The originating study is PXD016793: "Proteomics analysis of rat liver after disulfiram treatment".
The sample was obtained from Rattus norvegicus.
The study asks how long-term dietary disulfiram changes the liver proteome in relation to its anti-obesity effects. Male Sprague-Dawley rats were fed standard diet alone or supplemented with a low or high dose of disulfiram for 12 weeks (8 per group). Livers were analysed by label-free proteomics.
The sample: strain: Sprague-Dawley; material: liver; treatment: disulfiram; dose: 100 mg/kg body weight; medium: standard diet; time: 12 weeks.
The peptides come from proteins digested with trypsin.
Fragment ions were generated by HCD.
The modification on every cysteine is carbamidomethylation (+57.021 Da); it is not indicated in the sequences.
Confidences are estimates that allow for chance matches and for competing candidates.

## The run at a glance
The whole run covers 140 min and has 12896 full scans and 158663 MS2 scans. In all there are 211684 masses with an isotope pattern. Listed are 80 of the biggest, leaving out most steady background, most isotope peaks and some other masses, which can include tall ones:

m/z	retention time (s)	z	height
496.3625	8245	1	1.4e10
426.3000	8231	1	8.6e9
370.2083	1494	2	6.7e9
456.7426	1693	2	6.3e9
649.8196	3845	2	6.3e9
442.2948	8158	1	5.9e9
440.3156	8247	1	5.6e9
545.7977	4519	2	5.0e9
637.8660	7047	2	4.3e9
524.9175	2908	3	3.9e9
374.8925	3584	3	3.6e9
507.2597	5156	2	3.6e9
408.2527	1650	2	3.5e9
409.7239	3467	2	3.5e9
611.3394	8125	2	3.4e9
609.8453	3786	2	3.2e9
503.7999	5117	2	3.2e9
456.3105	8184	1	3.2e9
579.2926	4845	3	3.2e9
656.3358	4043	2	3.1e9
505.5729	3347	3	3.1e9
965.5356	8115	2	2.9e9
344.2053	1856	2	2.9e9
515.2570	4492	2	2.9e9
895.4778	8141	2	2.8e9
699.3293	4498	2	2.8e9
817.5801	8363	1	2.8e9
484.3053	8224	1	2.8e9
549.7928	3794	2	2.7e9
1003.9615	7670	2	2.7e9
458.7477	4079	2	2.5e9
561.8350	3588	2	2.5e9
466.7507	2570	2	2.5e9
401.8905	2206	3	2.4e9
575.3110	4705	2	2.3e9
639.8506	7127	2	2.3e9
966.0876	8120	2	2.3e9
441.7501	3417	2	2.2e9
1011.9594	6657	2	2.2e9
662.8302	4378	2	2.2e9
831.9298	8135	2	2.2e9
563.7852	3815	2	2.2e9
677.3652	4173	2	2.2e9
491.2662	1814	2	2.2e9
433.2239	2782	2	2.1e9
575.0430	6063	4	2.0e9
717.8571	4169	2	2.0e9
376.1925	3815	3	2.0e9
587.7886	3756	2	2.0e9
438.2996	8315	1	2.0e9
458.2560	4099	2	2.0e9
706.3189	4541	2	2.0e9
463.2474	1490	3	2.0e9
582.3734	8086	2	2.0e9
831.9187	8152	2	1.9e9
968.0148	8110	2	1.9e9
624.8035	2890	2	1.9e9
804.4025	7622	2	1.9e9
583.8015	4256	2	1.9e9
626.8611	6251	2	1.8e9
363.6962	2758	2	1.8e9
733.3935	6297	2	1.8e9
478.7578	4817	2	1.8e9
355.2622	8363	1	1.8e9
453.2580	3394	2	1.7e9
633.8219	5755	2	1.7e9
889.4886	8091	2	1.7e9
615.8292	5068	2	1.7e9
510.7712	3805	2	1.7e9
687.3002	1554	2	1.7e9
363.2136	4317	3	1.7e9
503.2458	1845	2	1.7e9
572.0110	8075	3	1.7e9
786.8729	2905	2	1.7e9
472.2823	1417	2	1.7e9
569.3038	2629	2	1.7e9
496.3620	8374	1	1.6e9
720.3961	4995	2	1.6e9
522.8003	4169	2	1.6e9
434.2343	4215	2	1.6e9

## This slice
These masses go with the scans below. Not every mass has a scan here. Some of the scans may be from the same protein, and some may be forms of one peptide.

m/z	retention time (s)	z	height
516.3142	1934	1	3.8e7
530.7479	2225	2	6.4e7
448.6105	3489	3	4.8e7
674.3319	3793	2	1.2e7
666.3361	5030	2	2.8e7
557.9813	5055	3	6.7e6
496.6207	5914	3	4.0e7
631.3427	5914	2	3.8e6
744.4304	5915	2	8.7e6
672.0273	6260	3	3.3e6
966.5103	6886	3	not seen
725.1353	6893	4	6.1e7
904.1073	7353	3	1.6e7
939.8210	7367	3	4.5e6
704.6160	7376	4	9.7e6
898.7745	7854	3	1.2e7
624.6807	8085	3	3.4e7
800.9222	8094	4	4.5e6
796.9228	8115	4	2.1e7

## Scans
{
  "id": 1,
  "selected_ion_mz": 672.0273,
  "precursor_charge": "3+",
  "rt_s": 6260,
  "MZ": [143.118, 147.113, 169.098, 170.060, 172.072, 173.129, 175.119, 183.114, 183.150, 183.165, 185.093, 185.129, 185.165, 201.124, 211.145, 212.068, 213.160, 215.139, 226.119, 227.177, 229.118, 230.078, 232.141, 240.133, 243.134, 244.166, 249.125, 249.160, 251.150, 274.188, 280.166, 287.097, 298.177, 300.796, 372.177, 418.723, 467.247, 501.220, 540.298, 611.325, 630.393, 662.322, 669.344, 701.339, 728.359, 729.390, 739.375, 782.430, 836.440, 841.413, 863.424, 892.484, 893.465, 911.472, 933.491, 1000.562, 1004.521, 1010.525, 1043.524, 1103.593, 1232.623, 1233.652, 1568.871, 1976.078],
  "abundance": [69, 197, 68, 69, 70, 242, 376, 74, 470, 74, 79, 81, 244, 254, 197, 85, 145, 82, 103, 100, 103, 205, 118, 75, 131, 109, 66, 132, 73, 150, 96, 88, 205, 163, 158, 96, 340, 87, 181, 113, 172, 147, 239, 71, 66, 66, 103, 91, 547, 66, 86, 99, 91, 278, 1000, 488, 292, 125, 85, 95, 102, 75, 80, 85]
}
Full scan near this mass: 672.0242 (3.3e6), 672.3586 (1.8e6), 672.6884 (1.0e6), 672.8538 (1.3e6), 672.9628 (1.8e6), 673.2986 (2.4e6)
Candidate sequences: {"PLSIEEIEVAPPQAHEVR": 0.99}
What each peak is: 169.10 (internal AP); 173.13 (internal LS-CO); 175.12 (y1); 183.11 (internal LS-H2O); 183.15 (a2); 201.12 (internal LS); 211.15 (b2); 215.14 (internal IE-CO); 226.12 (internal PQ); 229.12 (internal EV); 243.13 (internal IE); 274.19 (y2); 280.17 (b3-H2O); 298.18 (b3); 372.18 (internal IEE); 418.72 (y7++); 467.25 (y8++); 501.22 (internal EEIE); 540.30 (b5); 611.33 (y5); 662.32 (internal PQAHEV); 669.34 (b6); 739.38 (y6); 782.43 (b7); 836.44 (y7); 893.47 (b8-H2O); 911.47 (b8); 933.49 (y8); 1004.52 (y9); 1010.53 (b9); 1103.59 (y10); 1232.62 (y11)

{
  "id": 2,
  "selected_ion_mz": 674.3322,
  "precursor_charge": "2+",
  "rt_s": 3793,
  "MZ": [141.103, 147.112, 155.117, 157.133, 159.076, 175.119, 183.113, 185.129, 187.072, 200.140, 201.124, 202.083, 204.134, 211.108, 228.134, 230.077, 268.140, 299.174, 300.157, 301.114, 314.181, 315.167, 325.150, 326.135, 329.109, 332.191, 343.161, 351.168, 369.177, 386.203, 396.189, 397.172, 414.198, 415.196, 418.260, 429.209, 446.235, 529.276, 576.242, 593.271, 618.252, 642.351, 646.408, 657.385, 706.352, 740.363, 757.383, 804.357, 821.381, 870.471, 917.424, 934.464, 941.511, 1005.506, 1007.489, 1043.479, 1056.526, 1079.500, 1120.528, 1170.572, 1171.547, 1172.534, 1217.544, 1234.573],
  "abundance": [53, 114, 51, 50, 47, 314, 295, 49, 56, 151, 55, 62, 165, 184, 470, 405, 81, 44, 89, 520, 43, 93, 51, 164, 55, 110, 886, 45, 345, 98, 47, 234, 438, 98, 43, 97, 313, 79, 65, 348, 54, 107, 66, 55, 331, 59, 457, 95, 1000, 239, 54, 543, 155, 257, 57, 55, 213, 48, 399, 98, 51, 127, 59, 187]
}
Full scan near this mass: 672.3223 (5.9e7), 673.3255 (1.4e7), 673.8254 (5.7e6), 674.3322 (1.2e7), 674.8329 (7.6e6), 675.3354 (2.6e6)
Candidate sequences: {"INDAIDLM[Oxidation]NQGK": 0.99}
What each peak is: 147.11 (y1); 157.13 (internal AI-CO); 159.08 (internal DA-CO); 185.13 (internal AI); 187.07 (internal DA); 200.14 (a2); 202.08 (internal ND-CO); 204.13 (y2); 211.11 (b2-NH3); 228.13 (b2); 230.08 (internal ND); 300.16 (internal DAI); 301.11 (internal NDA); 314.18 (y3-H2O); 315.17 (a3); 325.15 (b3-H2O); 326.14 (b3-NH3); 332.19 (y3); 343.16 (b3); 386.20 (a4); 396.19 (b4-H2O); 397.17 (b4-NH3); 414.20 (b4); 429.21 (y4-NH3); 446.24 (y4); 529.28 (y5-CH4SO); 576.24 (y5-NH3); 593.27 (y5); 706.35 (y6); 757.38 (y7-CH4SO); 804.36 (y7-NH3); 821.38 (y7); 870.47 (y8-CH4SO); 934.46 (y8); 1005.51 (y9); 1056.53 (y10-CH4SO); 1120.53 (y10); 1170.57 (y11-CH4SO); 1217.54 (y11-NH3); 1234.57 (y11)

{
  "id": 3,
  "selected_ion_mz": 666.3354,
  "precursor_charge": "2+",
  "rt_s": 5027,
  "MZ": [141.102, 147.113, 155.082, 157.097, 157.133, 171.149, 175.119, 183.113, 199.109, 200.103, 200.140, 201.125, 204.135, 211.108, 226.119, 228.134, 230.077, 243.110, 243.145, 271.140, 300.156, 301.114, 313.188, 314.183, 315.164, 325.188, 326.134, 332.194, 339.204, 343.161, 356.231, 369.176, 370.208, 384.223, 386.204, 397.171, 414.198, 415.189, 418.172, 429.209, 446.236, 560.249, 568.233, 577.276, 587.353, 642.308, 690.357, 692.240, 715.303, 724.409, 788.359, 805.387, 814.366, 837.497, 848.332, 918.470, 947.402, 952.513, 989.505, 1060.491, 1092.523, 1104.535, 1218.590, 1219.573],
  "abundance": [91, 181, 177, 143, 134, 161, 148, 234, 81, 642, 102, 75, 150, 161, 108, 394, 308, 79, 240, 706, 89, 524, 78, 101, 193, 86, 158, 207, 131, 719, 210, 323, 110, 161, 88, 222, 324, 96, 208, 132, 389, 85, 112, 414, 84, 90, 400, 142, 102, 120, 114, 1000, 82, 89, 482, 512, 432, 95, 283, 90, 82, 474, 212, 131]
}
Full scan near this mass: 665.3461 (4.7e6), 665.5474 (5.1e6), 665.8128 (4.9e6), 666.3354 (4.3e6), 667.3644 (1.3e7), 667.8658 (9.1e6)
Against scan 2, this peptide measures about 15.99 Da lighter. The peaks in common include scan 2's b2, b3, b4, y1, y2, y3 and y4. Moved by the same mass: that scan's y5 to 577.28, y6 to 690.36, y7 to 805.39, y8 to 918.47, y9 to 989.51.
Candidate sequences: {"INDAIDLMNQGK": 0.99}
What each peak is: 147.11 (y1); 200.14 (a2); 204.14 (y2); 211.11 (b2-NH3); 228.13 (b2); 230.08 (internal ND); 243.11 (internal NQ); 300.16 (internal DAI); 301.11 (internal NDA); 314.18 (y3-H2O); 315.16 (a3); 326.13 (b3-NH3); 332.19 (y3); 343.16 (b3); 386.20 (a4); 397.17 (b4-NH3); 414.20 (b4); 429.21 (y4-NH3); 446.24 (y4); 560.25 (y5-NH3); 577.28 (y5); 642.31 (b6); 690.36 (y6); 788.36 (y7-NH3); 805.39 (y7); 918.47 (y8); 989.51 (y9); 1104.54 (y10)

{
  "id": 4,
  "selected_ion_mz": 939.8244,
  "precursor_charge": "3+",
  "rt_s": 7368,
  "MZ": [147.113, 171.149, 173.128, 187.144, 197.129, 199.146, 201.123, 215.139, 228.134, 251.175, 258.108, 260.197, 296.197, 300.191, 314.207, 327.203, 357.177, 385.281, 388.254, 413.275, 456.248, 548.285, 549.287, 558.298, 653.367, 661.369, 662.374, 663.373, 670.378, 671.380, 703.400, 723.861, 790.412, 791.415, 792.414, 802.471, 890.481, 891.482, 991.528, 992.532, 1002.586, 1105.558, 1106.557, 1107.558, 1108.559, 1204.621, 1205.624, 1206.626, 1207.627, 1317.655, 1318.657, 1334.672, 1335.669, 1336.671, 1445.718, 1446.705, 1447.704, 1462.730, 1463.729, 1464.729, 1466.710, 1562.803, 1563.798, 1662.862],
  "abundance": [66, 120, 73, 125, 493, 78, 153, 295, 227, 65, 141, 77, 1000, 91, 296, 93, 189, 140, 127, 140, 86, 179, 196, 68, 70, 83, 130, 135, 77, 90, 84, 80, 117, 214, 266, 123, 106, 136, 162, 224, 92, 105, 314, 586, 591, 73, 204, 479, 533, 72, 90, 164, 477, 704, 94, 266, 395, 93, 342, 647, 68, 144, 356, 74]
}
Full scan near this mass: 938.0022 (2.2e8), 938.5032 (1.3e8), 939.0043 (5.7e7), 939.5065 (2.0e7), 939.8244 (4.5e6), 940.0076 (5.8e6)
Candidate sequences: {"GKPILHFM[Oxidation]GTSTFSEYTVVADISVAK via the M+3 peak": 0.55}
What each peak is: 147.11 (y1); 201.12 (y2-NH3); 300.19 (y3-NH3); 703.40 (y7); 802.47 (y8); 1002.59 (y10); 1334.67 (b25++)

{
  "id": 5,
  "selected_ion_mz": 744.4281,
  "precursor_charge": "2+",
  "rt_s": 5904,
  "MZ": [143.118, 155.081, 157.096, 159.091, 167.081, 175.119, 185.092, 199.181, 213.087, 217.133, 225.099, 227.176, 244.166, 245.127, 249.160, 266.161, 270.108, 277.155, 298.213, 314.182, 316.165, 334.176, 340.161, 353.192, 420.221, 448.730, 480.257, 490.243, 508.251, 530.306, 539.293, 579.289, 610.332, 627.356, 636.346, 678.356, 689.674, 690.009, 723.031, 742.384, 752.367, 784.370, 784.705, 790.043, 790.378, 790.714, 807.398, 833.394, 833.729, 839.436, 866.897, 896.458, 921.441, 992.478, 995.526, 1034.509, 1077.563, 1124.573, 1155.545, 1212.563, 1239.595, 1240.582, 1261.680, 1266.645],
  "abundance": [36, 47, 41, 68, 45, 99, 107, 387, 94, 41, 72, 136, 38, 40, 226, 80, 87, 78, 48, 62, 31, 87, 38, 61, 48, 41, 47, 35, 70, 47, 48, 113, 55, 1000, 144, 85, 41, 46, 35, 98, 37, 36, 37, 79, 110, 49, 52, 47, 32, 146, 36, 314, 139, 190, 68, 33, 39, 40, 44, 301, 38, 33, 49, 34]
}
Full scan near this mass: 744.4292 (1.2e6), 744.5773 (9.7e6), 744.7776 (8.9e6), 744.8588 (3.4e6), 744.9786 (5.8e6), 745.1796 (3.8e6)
Candidate sequences: {"IIAIDINSEKFPK": 0.90}
What each peak is: 199.18 (a2); 227.18 (b2); 244.17 (y2); 298.21 (b3); 1077.56 (y9); 1261.68 (y11)
Apparently also in the isolation window: YLGYANEVGEAFR (2+), giving 175.12 (y1); 277.16 (b2); 334.18 (b3); 579.29 (y5); 678.36 (y6); 807.40 (y7); 921.44 (y8); 992.48 (y9); 1155.55 (y10); 1212.56 (y11)

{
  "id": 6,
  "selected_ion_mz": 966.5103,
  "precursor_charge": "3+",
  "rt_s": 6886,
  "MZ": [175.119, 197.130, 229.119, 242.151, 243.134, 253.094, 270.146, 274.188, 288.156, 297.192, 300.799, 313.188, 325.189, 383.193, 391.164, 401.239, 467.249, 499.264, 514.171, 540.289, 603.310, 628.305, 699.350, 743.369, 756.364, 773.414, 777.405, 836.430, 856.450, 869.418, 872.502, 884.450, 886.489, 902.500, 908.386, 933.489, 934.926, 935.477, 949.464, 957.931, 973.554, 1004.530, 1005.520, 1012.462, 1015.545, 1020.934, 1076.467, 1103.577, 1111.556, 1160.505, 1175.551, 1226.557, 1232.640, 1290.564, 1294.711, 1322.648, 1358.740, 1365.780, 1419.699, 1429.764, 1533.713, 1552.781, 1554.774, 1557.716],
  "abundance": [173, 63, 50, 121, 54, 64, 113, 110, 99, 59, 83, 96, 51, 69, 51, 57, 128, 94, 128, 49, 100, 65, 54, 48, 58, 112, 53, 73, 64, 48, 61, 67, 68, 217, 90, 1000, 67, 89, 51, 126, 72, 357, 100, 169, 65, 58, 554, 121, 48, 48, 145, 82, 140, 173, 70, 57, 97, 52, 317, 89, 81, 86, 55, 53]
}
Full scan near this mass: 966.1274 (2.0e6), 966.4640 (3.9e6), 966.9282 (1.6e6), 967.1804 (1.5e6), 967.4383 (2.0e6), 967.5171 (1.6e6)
Against scan 1, this peptide measures about 883.45 Da heavier. Recurring here: scan 1's y1, y2, y7, y8, y8++, y9, y10 and y11. Moved by the same mass: scan 1's b6 to 1552.78 (b15 here).
Candidate sequences: {"AAVAWEAGKPLSIEEIEVAPPQAHEVR": 0.99}
What each peak is: 175.12 (y1); 242.15 (b3); 274.19 (y2); 313.19 (b4); 467.25 (y8++); 499.26 (b5); 540.29 (y4); 628.31 (b6); 699.35 (b7); 756.36 (b8); 836.43 (y7); 884.45 (b9); 933.49 (y8); 1004.53 (y9); 1103.58 (y10); 1232.64 (y11); 1294.71 (b13); 1552.78 (b15)

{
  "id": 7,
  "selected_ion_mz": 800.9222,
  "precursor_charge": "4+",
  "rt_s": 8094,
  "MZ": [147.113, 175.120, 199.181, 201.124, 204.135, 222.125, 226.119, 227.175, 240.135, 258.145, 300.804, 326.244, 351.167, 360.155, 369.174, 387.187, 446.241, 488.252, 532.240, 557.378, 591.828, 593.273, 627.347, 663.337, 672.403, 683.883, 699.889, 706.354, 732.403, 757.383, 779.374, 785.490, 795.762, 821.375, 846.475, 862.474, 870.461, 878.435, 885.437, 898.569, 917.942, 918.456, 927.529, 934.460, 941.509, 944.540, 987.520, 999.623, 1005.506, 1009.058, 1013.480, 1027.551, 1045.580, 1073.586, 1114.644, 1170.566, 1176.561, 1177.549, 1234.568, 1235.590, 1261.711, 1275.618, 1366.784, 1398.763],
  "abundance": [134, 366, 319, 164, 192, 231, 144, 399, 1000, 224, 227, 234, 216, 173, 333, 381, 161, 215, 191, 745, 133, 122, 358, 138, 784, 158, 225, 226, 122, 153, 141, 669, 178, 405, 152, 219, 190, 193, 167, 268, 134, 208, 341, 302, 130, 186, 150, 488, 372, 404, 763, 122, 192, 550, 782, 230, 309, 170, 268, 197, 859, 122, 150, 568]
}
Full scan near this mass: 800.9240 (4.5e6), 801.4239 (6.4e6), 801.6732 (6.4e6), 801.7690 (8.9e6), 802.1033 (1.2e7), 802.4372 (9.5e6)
Compared with scan 2, this peptide measures about 1853.01 Da heavier. The peaks in common include scan 2's y2, y4, y5, y6, y7, y8, y9 and y11.
Candidate sequences: {"KFDLDLLVTHALPFDKINDAIDLM[Oxidation]NQGK": 0.99}
What each peak is: 147.11 (y1); 204.14 (y2); 326.24 (internal LLV); 360.16 (internal PFD); 446.24 (y4); 488.25 (internal PFDK); 591.83 (b10++); 593.27 (y5); 627.35 (b11++); 683.88 (b12++); 706.35 (y6); 732.40 (b6); 757.38 (y7-CH4SO); 821.38 (y7); 870.46 (y8-CH4SO); 917.94 (y16++); 927.53 (b16++); 934.46 (y8); 941.51 (y9-CH4SO); 944.54 (b8); 1005.51 (y9); 1045.58 (b9); 1170.57 (y11-CH4SO); 1234.57 (y11); 1366.78 (b12)

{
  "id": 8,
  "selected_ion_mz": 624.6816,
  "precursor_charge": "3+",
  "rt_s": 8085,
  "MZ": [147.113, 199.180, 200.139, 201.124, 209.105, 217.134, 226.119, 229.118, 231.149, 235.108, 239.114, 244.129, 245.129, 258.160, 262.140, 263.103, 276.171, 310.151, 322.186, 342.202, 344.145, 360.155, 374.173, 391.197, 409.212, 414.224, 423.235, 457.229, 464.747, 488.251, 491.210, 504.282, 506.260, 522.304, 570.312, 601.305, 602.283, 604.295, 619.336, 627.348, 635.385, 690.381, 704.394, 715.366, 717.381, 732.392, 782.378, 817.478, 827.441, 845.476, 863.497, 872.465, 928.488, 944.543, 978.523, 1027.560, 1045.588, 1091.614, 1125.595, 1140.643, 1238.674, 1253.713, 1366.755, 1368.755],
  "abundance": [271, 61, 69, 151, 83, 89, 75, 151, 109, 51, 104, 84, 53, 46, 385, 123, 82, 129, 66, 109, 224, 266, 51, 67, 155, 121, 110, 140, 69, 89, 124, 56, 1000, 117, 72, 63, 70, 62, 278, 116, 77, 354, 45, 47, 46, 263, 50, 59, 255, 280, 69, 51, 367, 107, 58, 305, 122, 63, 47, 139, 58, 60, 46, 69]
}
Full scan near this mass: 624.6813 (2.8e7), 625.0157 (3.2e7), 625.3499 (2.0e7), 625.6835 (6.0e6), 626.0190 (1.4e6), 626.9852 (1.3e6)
Relative to scan 7, the neutral mass is about 1328.64 Da lighter. Shared peaks include that scan's b6, b8, b9, b11++ and y1.
Candidate sequences: {"KFDLDLLVTHALPFDK": 0.99}
What each peak is: 147.11 (y1); 201.12 (internal VT); 209.11 (internal HA); 217.13 (internal PF-CO); 229.12 (internal DL); 235.11 (internal FD-CO); 239.11 (internal TH); 244.13 (y2-H2O); 245.13 (internal PF); 258.16 (b2-H2O); 262.14 (y2); 263.10 (internal FD); 276.17 (b2); 310.15 (internal THA); 322.19 (internal HAL); 342.20 (internal LDL); 344.15 (internal DLD); 360.16 (internal PFD); 374.17 (b3-NH3); 391.20 (b3); 409.21 (y3); 414.22 (y7++); 423.24 (internal THAL); 457.23 (internal DLDL); 464.75 (y8++); 488.25 (y4-H2O); 491.21 (internal FDLD); 504.28 (b4); 506.26 (y4); 602.28 (b5-NH3); 627.35 (b11++); 690.38 (y6); 704.39 (a6); 715.37 (b6-NH3); 732.39 (b6); 817.48 (a7); 827.44 (y7); 845.48 (b7); 872.47 (y15++); 928.49 (y8); 944.54 (b8); 1027.56 (y9); 1045.59 (b9); 1140.64 (y10); 1368.76 (y12)

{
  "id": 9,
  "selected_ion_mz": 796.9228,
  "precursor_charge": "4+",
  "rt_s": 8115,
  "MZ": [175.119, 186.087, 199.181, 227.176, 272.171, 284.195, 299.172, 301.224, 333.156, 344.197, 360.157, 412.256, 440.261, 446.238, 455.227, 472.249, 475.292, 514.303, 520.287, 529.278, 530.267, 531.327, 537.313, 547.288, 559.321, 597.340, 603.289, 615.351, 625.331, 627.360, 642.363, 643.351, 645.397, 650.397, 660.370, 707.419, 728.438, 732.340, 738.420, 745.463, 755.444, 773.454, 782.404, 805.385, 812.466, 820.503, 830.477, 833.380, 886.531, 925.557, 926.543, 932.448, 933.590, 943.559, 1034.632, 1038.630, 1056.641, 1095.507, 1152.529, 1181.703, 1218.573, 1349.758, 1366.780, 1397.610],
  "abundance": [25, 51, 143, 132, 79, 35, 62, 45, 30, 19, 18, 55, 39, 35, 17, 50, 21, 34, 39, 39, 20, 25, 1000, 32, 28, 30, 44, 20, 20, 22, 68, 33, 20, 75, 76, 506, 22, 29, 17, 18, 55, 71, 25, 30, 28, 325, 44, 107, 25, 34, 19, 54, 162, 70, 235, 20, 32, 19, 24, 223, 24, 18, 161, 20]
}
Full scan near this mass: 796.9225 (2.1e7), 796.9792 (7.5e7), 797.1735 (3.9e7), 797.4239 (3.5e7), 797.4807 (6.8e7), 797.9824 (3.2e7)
Compared with scan 7, the neutral mass is about 16.00 Da lighter. The peaks in common include scan 7's b11++, b12 and y4. Shifted by that mass: scan 7's y7 to 805.39, y11 to 1218.57.
Candidate sequences: {"KFDLDLLVTHALPFDKINDAIDLMNQGK": 0.60}
What each peak is: 446.24 (y4); 514.30 (b9-H2O++); 627.36 (b11++); 805.39 (y7); 926.54 (b8-H2O); 1218.57 (y11); 1349.76 (b12-NH3); 1366.78 (b12)
Apparently also in the isolation window: LLGQFTLIGIPPAPR (2+), giving 175.12 (y1); 227.18 (b2); 272.17 (y2); 412.26 (b4); 440.26 (y4); 537.31 (y5); 660.37 (b6); 707.42 (y7); 820.50 (y8); 933.59 (y9); 1181.70 (y11)

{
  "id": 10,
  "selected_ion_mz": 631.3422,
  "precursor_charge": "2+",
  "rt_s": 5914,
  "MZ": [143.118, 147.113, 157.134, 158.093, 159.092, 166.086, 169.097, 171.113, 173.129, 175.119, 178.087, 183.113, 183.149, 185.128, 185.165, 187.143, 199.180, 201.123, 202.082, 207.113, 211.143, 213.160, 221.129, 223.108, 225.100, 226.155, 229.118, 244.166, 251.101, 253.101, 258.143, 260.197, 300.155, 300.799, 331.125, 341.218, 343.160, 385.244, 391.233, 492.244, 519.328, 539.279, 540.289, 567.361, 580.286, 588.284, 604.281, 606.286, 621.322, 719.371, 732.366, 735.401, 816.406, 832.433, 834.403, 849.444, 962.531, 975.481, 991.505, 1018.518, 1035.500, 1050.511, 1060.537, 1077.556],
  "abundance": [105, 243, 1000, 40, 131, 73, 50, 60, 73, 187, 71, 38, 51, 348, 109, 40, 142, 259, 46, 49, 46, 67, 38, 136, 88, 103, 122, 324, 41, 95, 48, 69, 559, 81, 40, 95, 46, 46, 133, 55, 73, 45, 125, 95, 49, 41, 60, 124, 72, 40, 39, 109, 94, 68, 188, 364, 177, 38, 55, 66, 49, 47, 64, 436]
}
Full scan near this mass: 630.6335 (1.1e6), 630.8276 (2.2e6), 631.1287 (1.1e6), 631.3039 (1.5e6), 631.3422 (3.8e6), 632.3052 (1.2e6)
Candidate sequences: {"AIDINSEKFPK": 0.99}
What each peak is: 147.11 (y1); 157.13 (a2); 185.13 (b2); 201.12 (internal ID-CO); 202.08 (internal NS); 226.16 (y2-H2O); 229.12 (internal ID); 244.17 (y2); 258.14 (internal EK); 300.16 (b3); 331.13 (internal NSE); 343.16 (internal DIN); 391.23 (y3); 492.24 (internal SEKF); 519.33 (y4); 539.28 (y9++); 735.40 (y6); 849.44 (y7); 962.53 (y8); 1018.52 (b9); 1060.54 (y9-NH3); 1077.56 (y9)

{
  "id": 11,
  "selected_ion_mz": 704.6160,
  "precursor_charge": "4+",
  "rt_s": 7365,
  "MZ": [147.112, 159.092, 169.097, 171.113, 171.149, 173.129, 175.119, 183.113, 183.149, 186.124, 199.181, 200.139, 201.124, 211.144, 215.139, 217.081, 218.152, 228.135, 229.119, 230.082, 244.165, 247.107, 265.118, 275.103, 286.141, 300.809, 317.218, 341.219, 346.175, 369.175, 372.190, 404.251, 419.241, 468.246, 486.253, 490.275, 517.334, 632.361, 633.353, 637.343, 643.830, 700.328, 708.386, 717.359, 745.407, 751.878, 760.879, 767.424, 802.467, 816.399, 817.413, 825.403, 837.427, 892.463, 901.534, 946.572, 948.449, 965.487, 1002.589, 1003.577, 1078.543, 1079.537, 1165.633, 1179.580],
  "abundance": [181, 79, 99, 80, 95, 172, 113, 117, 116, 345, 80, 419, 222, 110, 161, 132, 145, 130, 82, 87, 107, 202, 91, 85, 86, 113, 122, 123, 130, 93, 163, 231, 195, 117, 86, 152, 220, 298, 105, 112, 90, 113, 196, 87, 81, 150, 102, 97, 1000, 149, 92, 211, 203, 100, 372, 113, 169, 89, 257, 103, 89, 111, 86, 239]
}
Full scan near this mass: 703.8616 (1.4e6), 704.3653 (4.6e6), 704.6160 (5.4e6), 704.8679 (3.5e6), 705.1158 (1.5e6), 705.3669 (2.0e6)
Candidate sequences: {"GKPILHFM[Oxidation]GTSTFSEYTVVADISVAK via the M+1 peak": 0.90, "GKP[Oxidation]ILHFMGTSTFSEYTVVADISVAK via the M+1 peak": 0.05}
Too few site-determining ions to place the modification firmly.
What each peak is under the best match: 147.11 (y1); 169.10 (b2-NH3); 171.11 (internal VA); 183.15 (internal PI-CO); 186.12 (b2); 200.14 (y2-H2O); 201.12 (y2-NH3); 211.14 (internal PI); 217.08 (internal SE); 218.15 (y2); 229.12 (internal DI); 247.11 (internal YT-H2O); 265.12 (internal YT); 286.14 (internal VAD); 317.22 (y3); 404.25 (y4); 517.33 (y5); 632.36 (y6); 643.83 (b12++); 717.36 (b13++); 751.88 (b14-H2O++); 760.88 (b14++); 802.47 (y8); 816.40 (b15-H2O++); 825.40 (b15++); 901.53 (y9); 948.45 (b17-H2O++); 1002.59 (y10)

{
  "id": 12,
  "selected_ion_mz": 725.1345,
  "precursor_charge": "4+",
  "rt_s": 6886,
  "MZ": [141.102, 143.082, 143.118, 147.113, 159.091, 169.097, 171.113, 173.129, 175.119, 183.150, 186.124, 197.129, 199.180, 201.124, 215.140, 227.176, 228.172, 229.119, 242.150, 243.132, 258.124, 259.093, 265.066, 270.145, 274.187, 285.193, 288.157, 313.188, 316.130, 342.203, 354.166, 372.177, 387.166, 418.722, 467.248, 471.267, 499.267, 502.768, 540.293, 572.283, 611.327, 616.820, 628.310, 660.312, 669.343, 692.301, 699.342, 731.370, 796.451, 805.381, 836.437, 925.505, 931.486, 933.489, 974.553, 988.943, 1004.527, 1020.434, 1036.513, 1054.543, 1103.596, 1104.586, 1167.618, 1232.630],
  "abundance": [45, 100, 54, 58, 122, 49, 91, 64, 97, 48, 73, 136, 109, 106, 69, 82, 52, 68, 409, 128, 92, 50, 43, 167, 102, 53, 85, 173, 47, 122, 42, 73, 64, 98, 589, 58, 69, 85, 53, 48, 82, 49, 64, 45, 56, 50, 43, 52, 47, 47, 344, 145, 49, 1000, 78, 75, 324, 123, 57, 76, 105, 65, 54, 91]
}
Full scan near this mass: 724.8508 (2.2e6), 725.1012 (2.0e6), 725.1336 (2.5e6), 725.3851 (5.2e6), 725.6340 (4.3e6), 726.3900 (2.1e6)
The same neutral mass as scan 6, at another charge and at about the same time. The peaks in common include that scan's y2, y4, y7, y8, y8++, y9, y10 and y11.
Candidate sequences: {"AAVAWEAGKPLSIEEIEVAPPQAHEVR": 0.99}
What each peak is: 141.10 (internal AP-CO); 143.08 (b2); 143.12 (internal AV-CO); 159.09 (W immonium); 169.10 (internal AP); 171.11 (internal AV); 173.13 (internal LS-CO); 175.12 (y1); 186.12 (internal GK); 201.12 (internal LS); 215.14 (internal IE-CO); 229.12 (internal EV); 242.15 (b3); 243.13 (internal IE); 258.12 (internal AW); 259.09 (internal EE); 274.19 (y2); 285.19 (a4); 313.19 (b4); 316.13 (internal WE); 342.20 (internal IEV); 354.17 (internal IEE-H2O); 372.18 (internal IEE); 387.17 (internal AWE); 418.72 (y7++); 467.25 (y8++); 499.27 (b5); 502.77 (y9++); 540.29 (y4); 611.33 (y5); 616.82 (y11++); 628.31 (b6); 660.31 (internal PPQAHE); 669.34 (internal PLSIEE); 699.34 (b7); 836.44 (y7); 933.49 (y8); 1004.53 (y9); 1103.60 (y10); 1232.63 (y11)

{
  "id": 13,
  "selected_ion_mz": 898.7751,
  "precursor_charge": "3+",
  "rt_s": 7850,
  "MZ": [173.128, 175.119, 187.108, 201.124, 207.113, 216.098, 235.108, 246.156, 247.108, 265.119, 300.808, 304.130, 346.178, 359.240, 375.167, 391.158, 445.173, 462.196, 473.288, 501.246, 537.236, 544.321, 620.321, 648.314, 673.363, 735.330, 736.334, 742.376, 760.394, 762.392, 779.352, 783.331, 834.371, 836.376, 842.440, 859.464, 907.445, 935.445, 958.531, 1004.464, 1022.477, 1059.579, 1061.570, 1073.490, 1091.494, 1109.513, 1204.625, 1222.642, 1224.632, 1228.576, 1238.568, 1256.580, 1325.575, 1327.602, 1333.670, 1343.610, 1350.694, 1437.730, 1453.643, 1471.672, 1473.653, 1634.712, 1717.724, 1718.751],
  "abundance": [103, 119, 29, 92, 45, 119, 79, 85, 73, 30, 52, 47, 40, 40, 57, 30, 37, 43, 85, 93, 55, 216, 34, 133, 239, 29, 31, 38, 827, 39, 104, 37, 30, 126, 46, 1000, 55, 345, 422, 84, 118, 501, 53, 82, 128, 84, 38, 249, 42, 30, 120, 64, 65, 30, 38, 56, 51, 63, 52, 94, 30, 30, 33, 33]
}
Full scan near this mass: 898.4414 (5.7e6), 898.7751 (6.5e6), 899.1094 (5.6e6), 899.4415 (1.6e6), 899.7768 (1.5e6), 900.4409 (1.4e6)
Candidate sequences: {"SIYHFMGVSSFSQYTVVSEANLAR via the M+1 peak": 0.99}
What each peak is: 173.13 (a2); 175.12 (y1); 187.11 (internal VS); 201.12 (b2); 207.11 (internal SF-CO); 216.10 (internal SQ); 235.11 (internal SF); 246.16 (y2); 247.11 (internal YT-H2O); 265.12 (internal YT); 346.18 (b3-H2O); 359.24 (y3); 375.17 (internal MGVS); 473.29 (y4); 501.25 (b4); 544.32 (y5); 620.32 (a5); 648.31 (b5); 673.36 (y6); 736.33 (b13++); 760.39 (y7); 779.35 (b6); 836.38 (b7); 842.44 (y8-NH3); 859.46 (y8); 907.45 (a8); 935.45 (b8); 958.53 (y9); 1004.46 (b9-H2O); 1022.48 (b9); 1059.58 (y10); 1091.49 (b10-H2O); 1109.51 (b10); 1204.63 (y11-H2O); 1222.64 (y11); 1228.58 (a11); 1238.57 (b11-H2O); 1256.58 (b11); 1333.67 (y12-NH3); 1343.61 (b12); 1350.69 (y12); 1437.73 (y13); 1471.67 (b13); 1718.75 (b15-NH3)

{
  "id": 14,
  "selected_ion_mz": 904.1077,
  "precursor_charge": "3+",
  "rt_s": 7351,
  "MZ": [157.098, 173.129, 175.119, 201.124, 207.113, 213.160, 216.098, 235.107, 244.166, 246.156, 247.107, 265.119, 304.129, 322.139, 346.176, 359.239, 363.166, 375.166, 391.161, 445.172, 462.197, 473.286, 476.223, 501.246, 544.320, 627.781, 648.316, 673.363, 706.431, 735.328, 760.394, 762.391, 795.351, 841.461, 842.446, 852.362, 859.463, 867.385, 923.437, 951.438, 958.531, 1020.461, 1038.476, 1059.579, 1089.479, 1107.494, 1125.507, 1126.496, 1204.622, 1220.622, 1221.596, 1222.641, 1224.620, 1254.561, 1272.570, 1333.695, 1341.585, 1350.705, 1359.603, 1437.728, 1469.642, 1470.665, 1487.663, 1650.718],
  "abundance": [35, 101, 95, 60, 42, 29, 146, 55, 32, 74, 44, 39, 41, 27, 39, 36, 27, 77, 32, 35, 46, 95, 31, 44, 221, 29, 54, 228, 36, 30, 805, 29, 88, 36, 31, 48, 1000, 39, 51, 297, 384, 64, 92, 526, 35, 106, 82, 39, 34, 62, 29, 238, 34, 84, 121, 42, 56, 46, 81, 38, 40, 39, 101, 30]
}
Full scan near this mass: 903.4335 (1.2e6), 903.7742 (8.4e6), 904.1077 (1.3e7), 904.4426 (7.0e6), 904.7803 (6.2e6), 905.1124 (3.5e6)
Candidate sequences: {"SIYHFM[Oxidation]GVSSFSQYTVVSEANLAR via the M+1 peak": 0.99}
What each peak is: 157.10 (internal GV); 173.13 (a2); 175.12 (y1); 201.12 (b2); 207.11 (internal SF-CO); 216.10 (internal SQ); 235.11 (internal SF); 246.16 (y2); 247.11 (internal YT-H2O); 265.12 (internal YT); 304.13 (internal SSF-H2O); 322.14 (internal SSF); 346.18 (b3-H2O); 359.24 (y3); 363.17 (internal FSQ); 473.29 (y4); 476.22 (b8++); 501.25 (b4); 544.32 (y5); 627.78 (b11-H2O++); 648.32 (b5); 673.36 (y6); 735.33 (b13-H2O++); 760.39 (y7); 795.35 (b6); 841.46 (y8-H2O); 842.45 (y8-NH3); 852.36 (b7); 859.46 (y8); 867.39 (b15-H2O++); 951.44 (b8); 958.53 (y9); 1020.46 (b9-H2O); 1038.48 (b9); 1059.58 (y10); 1107.49 (b10-H2O); 1125.51 (b10); 1204.62 (y11-H2O); 1222.64 (y11); 1254.56 (b11-H2O); 1272.57 (b11); 1341.59 (b12-H2O); 1350.71 (y12); 1359.60 (b12); 1437.73 (y13); 1469.64 (b13-H2O); 1487.66 (b13); 1650.72 (b14)

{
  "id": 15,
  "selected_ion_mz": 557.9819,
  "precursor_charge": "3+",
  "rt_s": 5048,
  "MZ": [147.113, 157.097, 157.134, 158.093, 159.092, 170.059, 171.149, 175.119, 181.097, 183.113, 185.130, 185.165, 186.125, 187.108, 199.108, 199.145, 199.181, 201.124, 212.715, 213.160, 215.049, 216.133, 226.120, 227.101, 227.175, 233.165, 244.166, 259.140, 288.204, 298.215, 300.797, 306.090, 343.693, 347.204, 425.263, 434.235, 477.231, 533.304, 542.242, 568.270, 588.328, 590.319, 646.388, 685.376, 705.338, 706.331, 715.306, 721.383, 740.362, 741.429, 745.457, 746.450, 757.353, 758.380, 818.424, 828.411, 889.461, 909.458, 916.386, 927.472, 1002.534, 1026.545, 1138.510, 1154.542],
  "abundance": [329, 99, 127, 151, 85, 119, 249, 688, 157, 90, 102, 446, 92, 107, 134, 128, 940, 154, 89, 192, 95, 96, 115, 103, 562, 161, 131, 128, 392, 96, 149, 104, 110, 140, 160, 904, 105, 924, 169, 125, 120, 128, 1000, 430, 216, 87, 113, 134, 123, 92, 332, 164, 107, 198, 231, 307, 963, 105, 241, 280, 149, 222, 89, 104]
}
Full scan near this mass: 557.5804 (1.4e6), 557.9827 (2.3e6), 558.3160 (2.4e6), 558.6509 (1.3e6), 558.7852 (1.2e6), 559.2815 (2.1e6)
Candidate sequences: {"IAGASRIIAIDINSEK via the M+1 peak": 0.90}
What each peak is: 147.11 (y1); 157.13 (a2); 185.13 (b2); 477.23 (y4); 590.32 (y5); 705.34 (y6); 818.42 (y7); 889.46 (y8); 1002.53 (y9)

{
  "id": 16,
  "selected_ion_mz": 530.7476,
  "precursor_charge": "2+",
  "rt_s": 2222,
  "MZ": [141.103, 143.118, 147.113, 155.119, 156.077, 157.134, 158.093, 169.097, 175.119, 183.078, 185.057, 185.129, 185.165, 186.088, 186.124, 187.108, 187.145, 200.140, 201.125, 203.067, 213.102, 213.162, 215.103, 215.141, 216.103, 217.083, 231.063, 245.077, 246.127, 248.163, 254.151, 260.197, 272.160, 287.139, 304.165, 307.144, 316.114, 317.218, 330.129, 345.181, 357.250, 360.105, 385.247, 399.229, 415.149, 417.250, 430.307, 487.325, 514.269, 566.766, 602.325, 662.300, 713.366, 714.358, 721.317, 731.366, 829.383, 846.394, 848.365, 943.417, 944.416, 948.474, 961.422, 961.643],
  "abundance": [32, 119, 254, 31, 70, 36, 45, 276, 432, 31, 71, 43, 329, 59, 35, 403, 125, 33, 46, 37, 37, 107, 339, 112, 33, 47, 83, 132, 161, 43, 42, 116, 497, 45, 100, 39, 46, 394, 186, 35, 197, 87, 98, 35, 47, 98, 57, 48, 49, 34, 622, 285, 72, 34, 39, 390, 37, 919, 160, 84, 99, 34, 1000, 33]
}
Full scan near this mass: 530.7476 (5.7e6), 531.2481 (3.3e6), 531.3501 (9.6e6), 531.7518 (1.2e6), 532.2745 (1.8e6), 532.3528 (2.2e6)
Candidate sequences: {"VDDEANLER": 0.99}
What each peak is: 158.09 (y1-NH3); 175.12 (y1); 186.09 (internal AN); 187.11 (a2); 203.07 (internal DD-CO); 215.10 (b2); 217.08 (internal DE-CO); 231.06 (internal DD); 245.08 (internal DE); 304.17 (y2); 316.11 (internal DEA); 330.13 (b3); 360.11 (internal DDE); 417.25 (y3); 602.33 (y5); 731.37 (y6); 846.39 (y7); 943.42 (y8-H2O); 944.42 (y8-H2O isotope); 961.42 (y8)

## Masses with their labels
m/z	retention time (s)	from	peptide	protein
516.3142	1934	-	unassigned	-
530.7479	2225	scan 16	VDDEANLER	Adh4
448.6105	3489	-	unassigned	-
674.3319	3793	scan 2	INDAIDLM[Oxidation]NQGK	Adh4
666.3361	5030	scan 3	INDAIDLMNQGK	Adh4
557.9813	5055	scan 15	IAGASRIIAIDINSEK via the M+1 peak	Adh4
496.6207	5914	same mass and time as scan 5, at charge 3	IIAIDINSEKFPK	Adh4
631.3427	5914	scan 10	AIDINSEKFPK	Adh4
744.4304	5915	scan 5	IIAIDINSEKFPK	Adh4
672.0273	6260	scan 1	PLSIEEIEVAPPQAHEVR	Adh4
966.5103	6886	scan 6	AAVAWEAGKPLSIEEIEVAPPQAHEVR	Adh4
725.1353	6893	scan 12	AAVAWEAGKPLSIEEIEVAPPQAHEVR	Adh4
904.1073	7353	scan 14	SIYHFM[Oxidation]GVSSFSQYTVVSEANLAR via the M+1 peak	Adh4
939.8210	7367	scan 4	GKPILHFM[Oxidation]GTSTFSEYTVVADISVAK via the M+3 peak (uncertain)	Adh4, if the peptide is right
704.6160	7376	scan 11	GKPILHFM[Oxidation]GTSTFSEYTVVADISVAK via the M+1 peak (site uncertain)	Adh4
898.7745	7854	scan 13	SIYHFMGVSSFSQYTVVSEANLAR via the M+1 peak	Adh4
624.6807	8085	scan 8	KFDLDLLVTHALPFDK	Adh4
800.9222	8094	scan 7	KFDLDLLVTHALPFDKINDAIDLM[Oxidation]NQGK	Adh4
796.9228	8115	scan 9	KFDLDLLVTHALPFDKINDAIDLMNQGK (uncertain)	Adh4, if the peptide is right

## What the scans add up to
- Scans 1, 2, 3, 5, 6, 7, 8, 10, 11, 12, 13, 14, 15 and 16: 11 peptides of Alcohol dehydrogenase class-3 (Adh4, Q7TQ90). These scans cover residues 155-187, 232-250, 418-445, 504-530 and 628-653 of its 872 residues. Scans 4 and 9 may belong here too.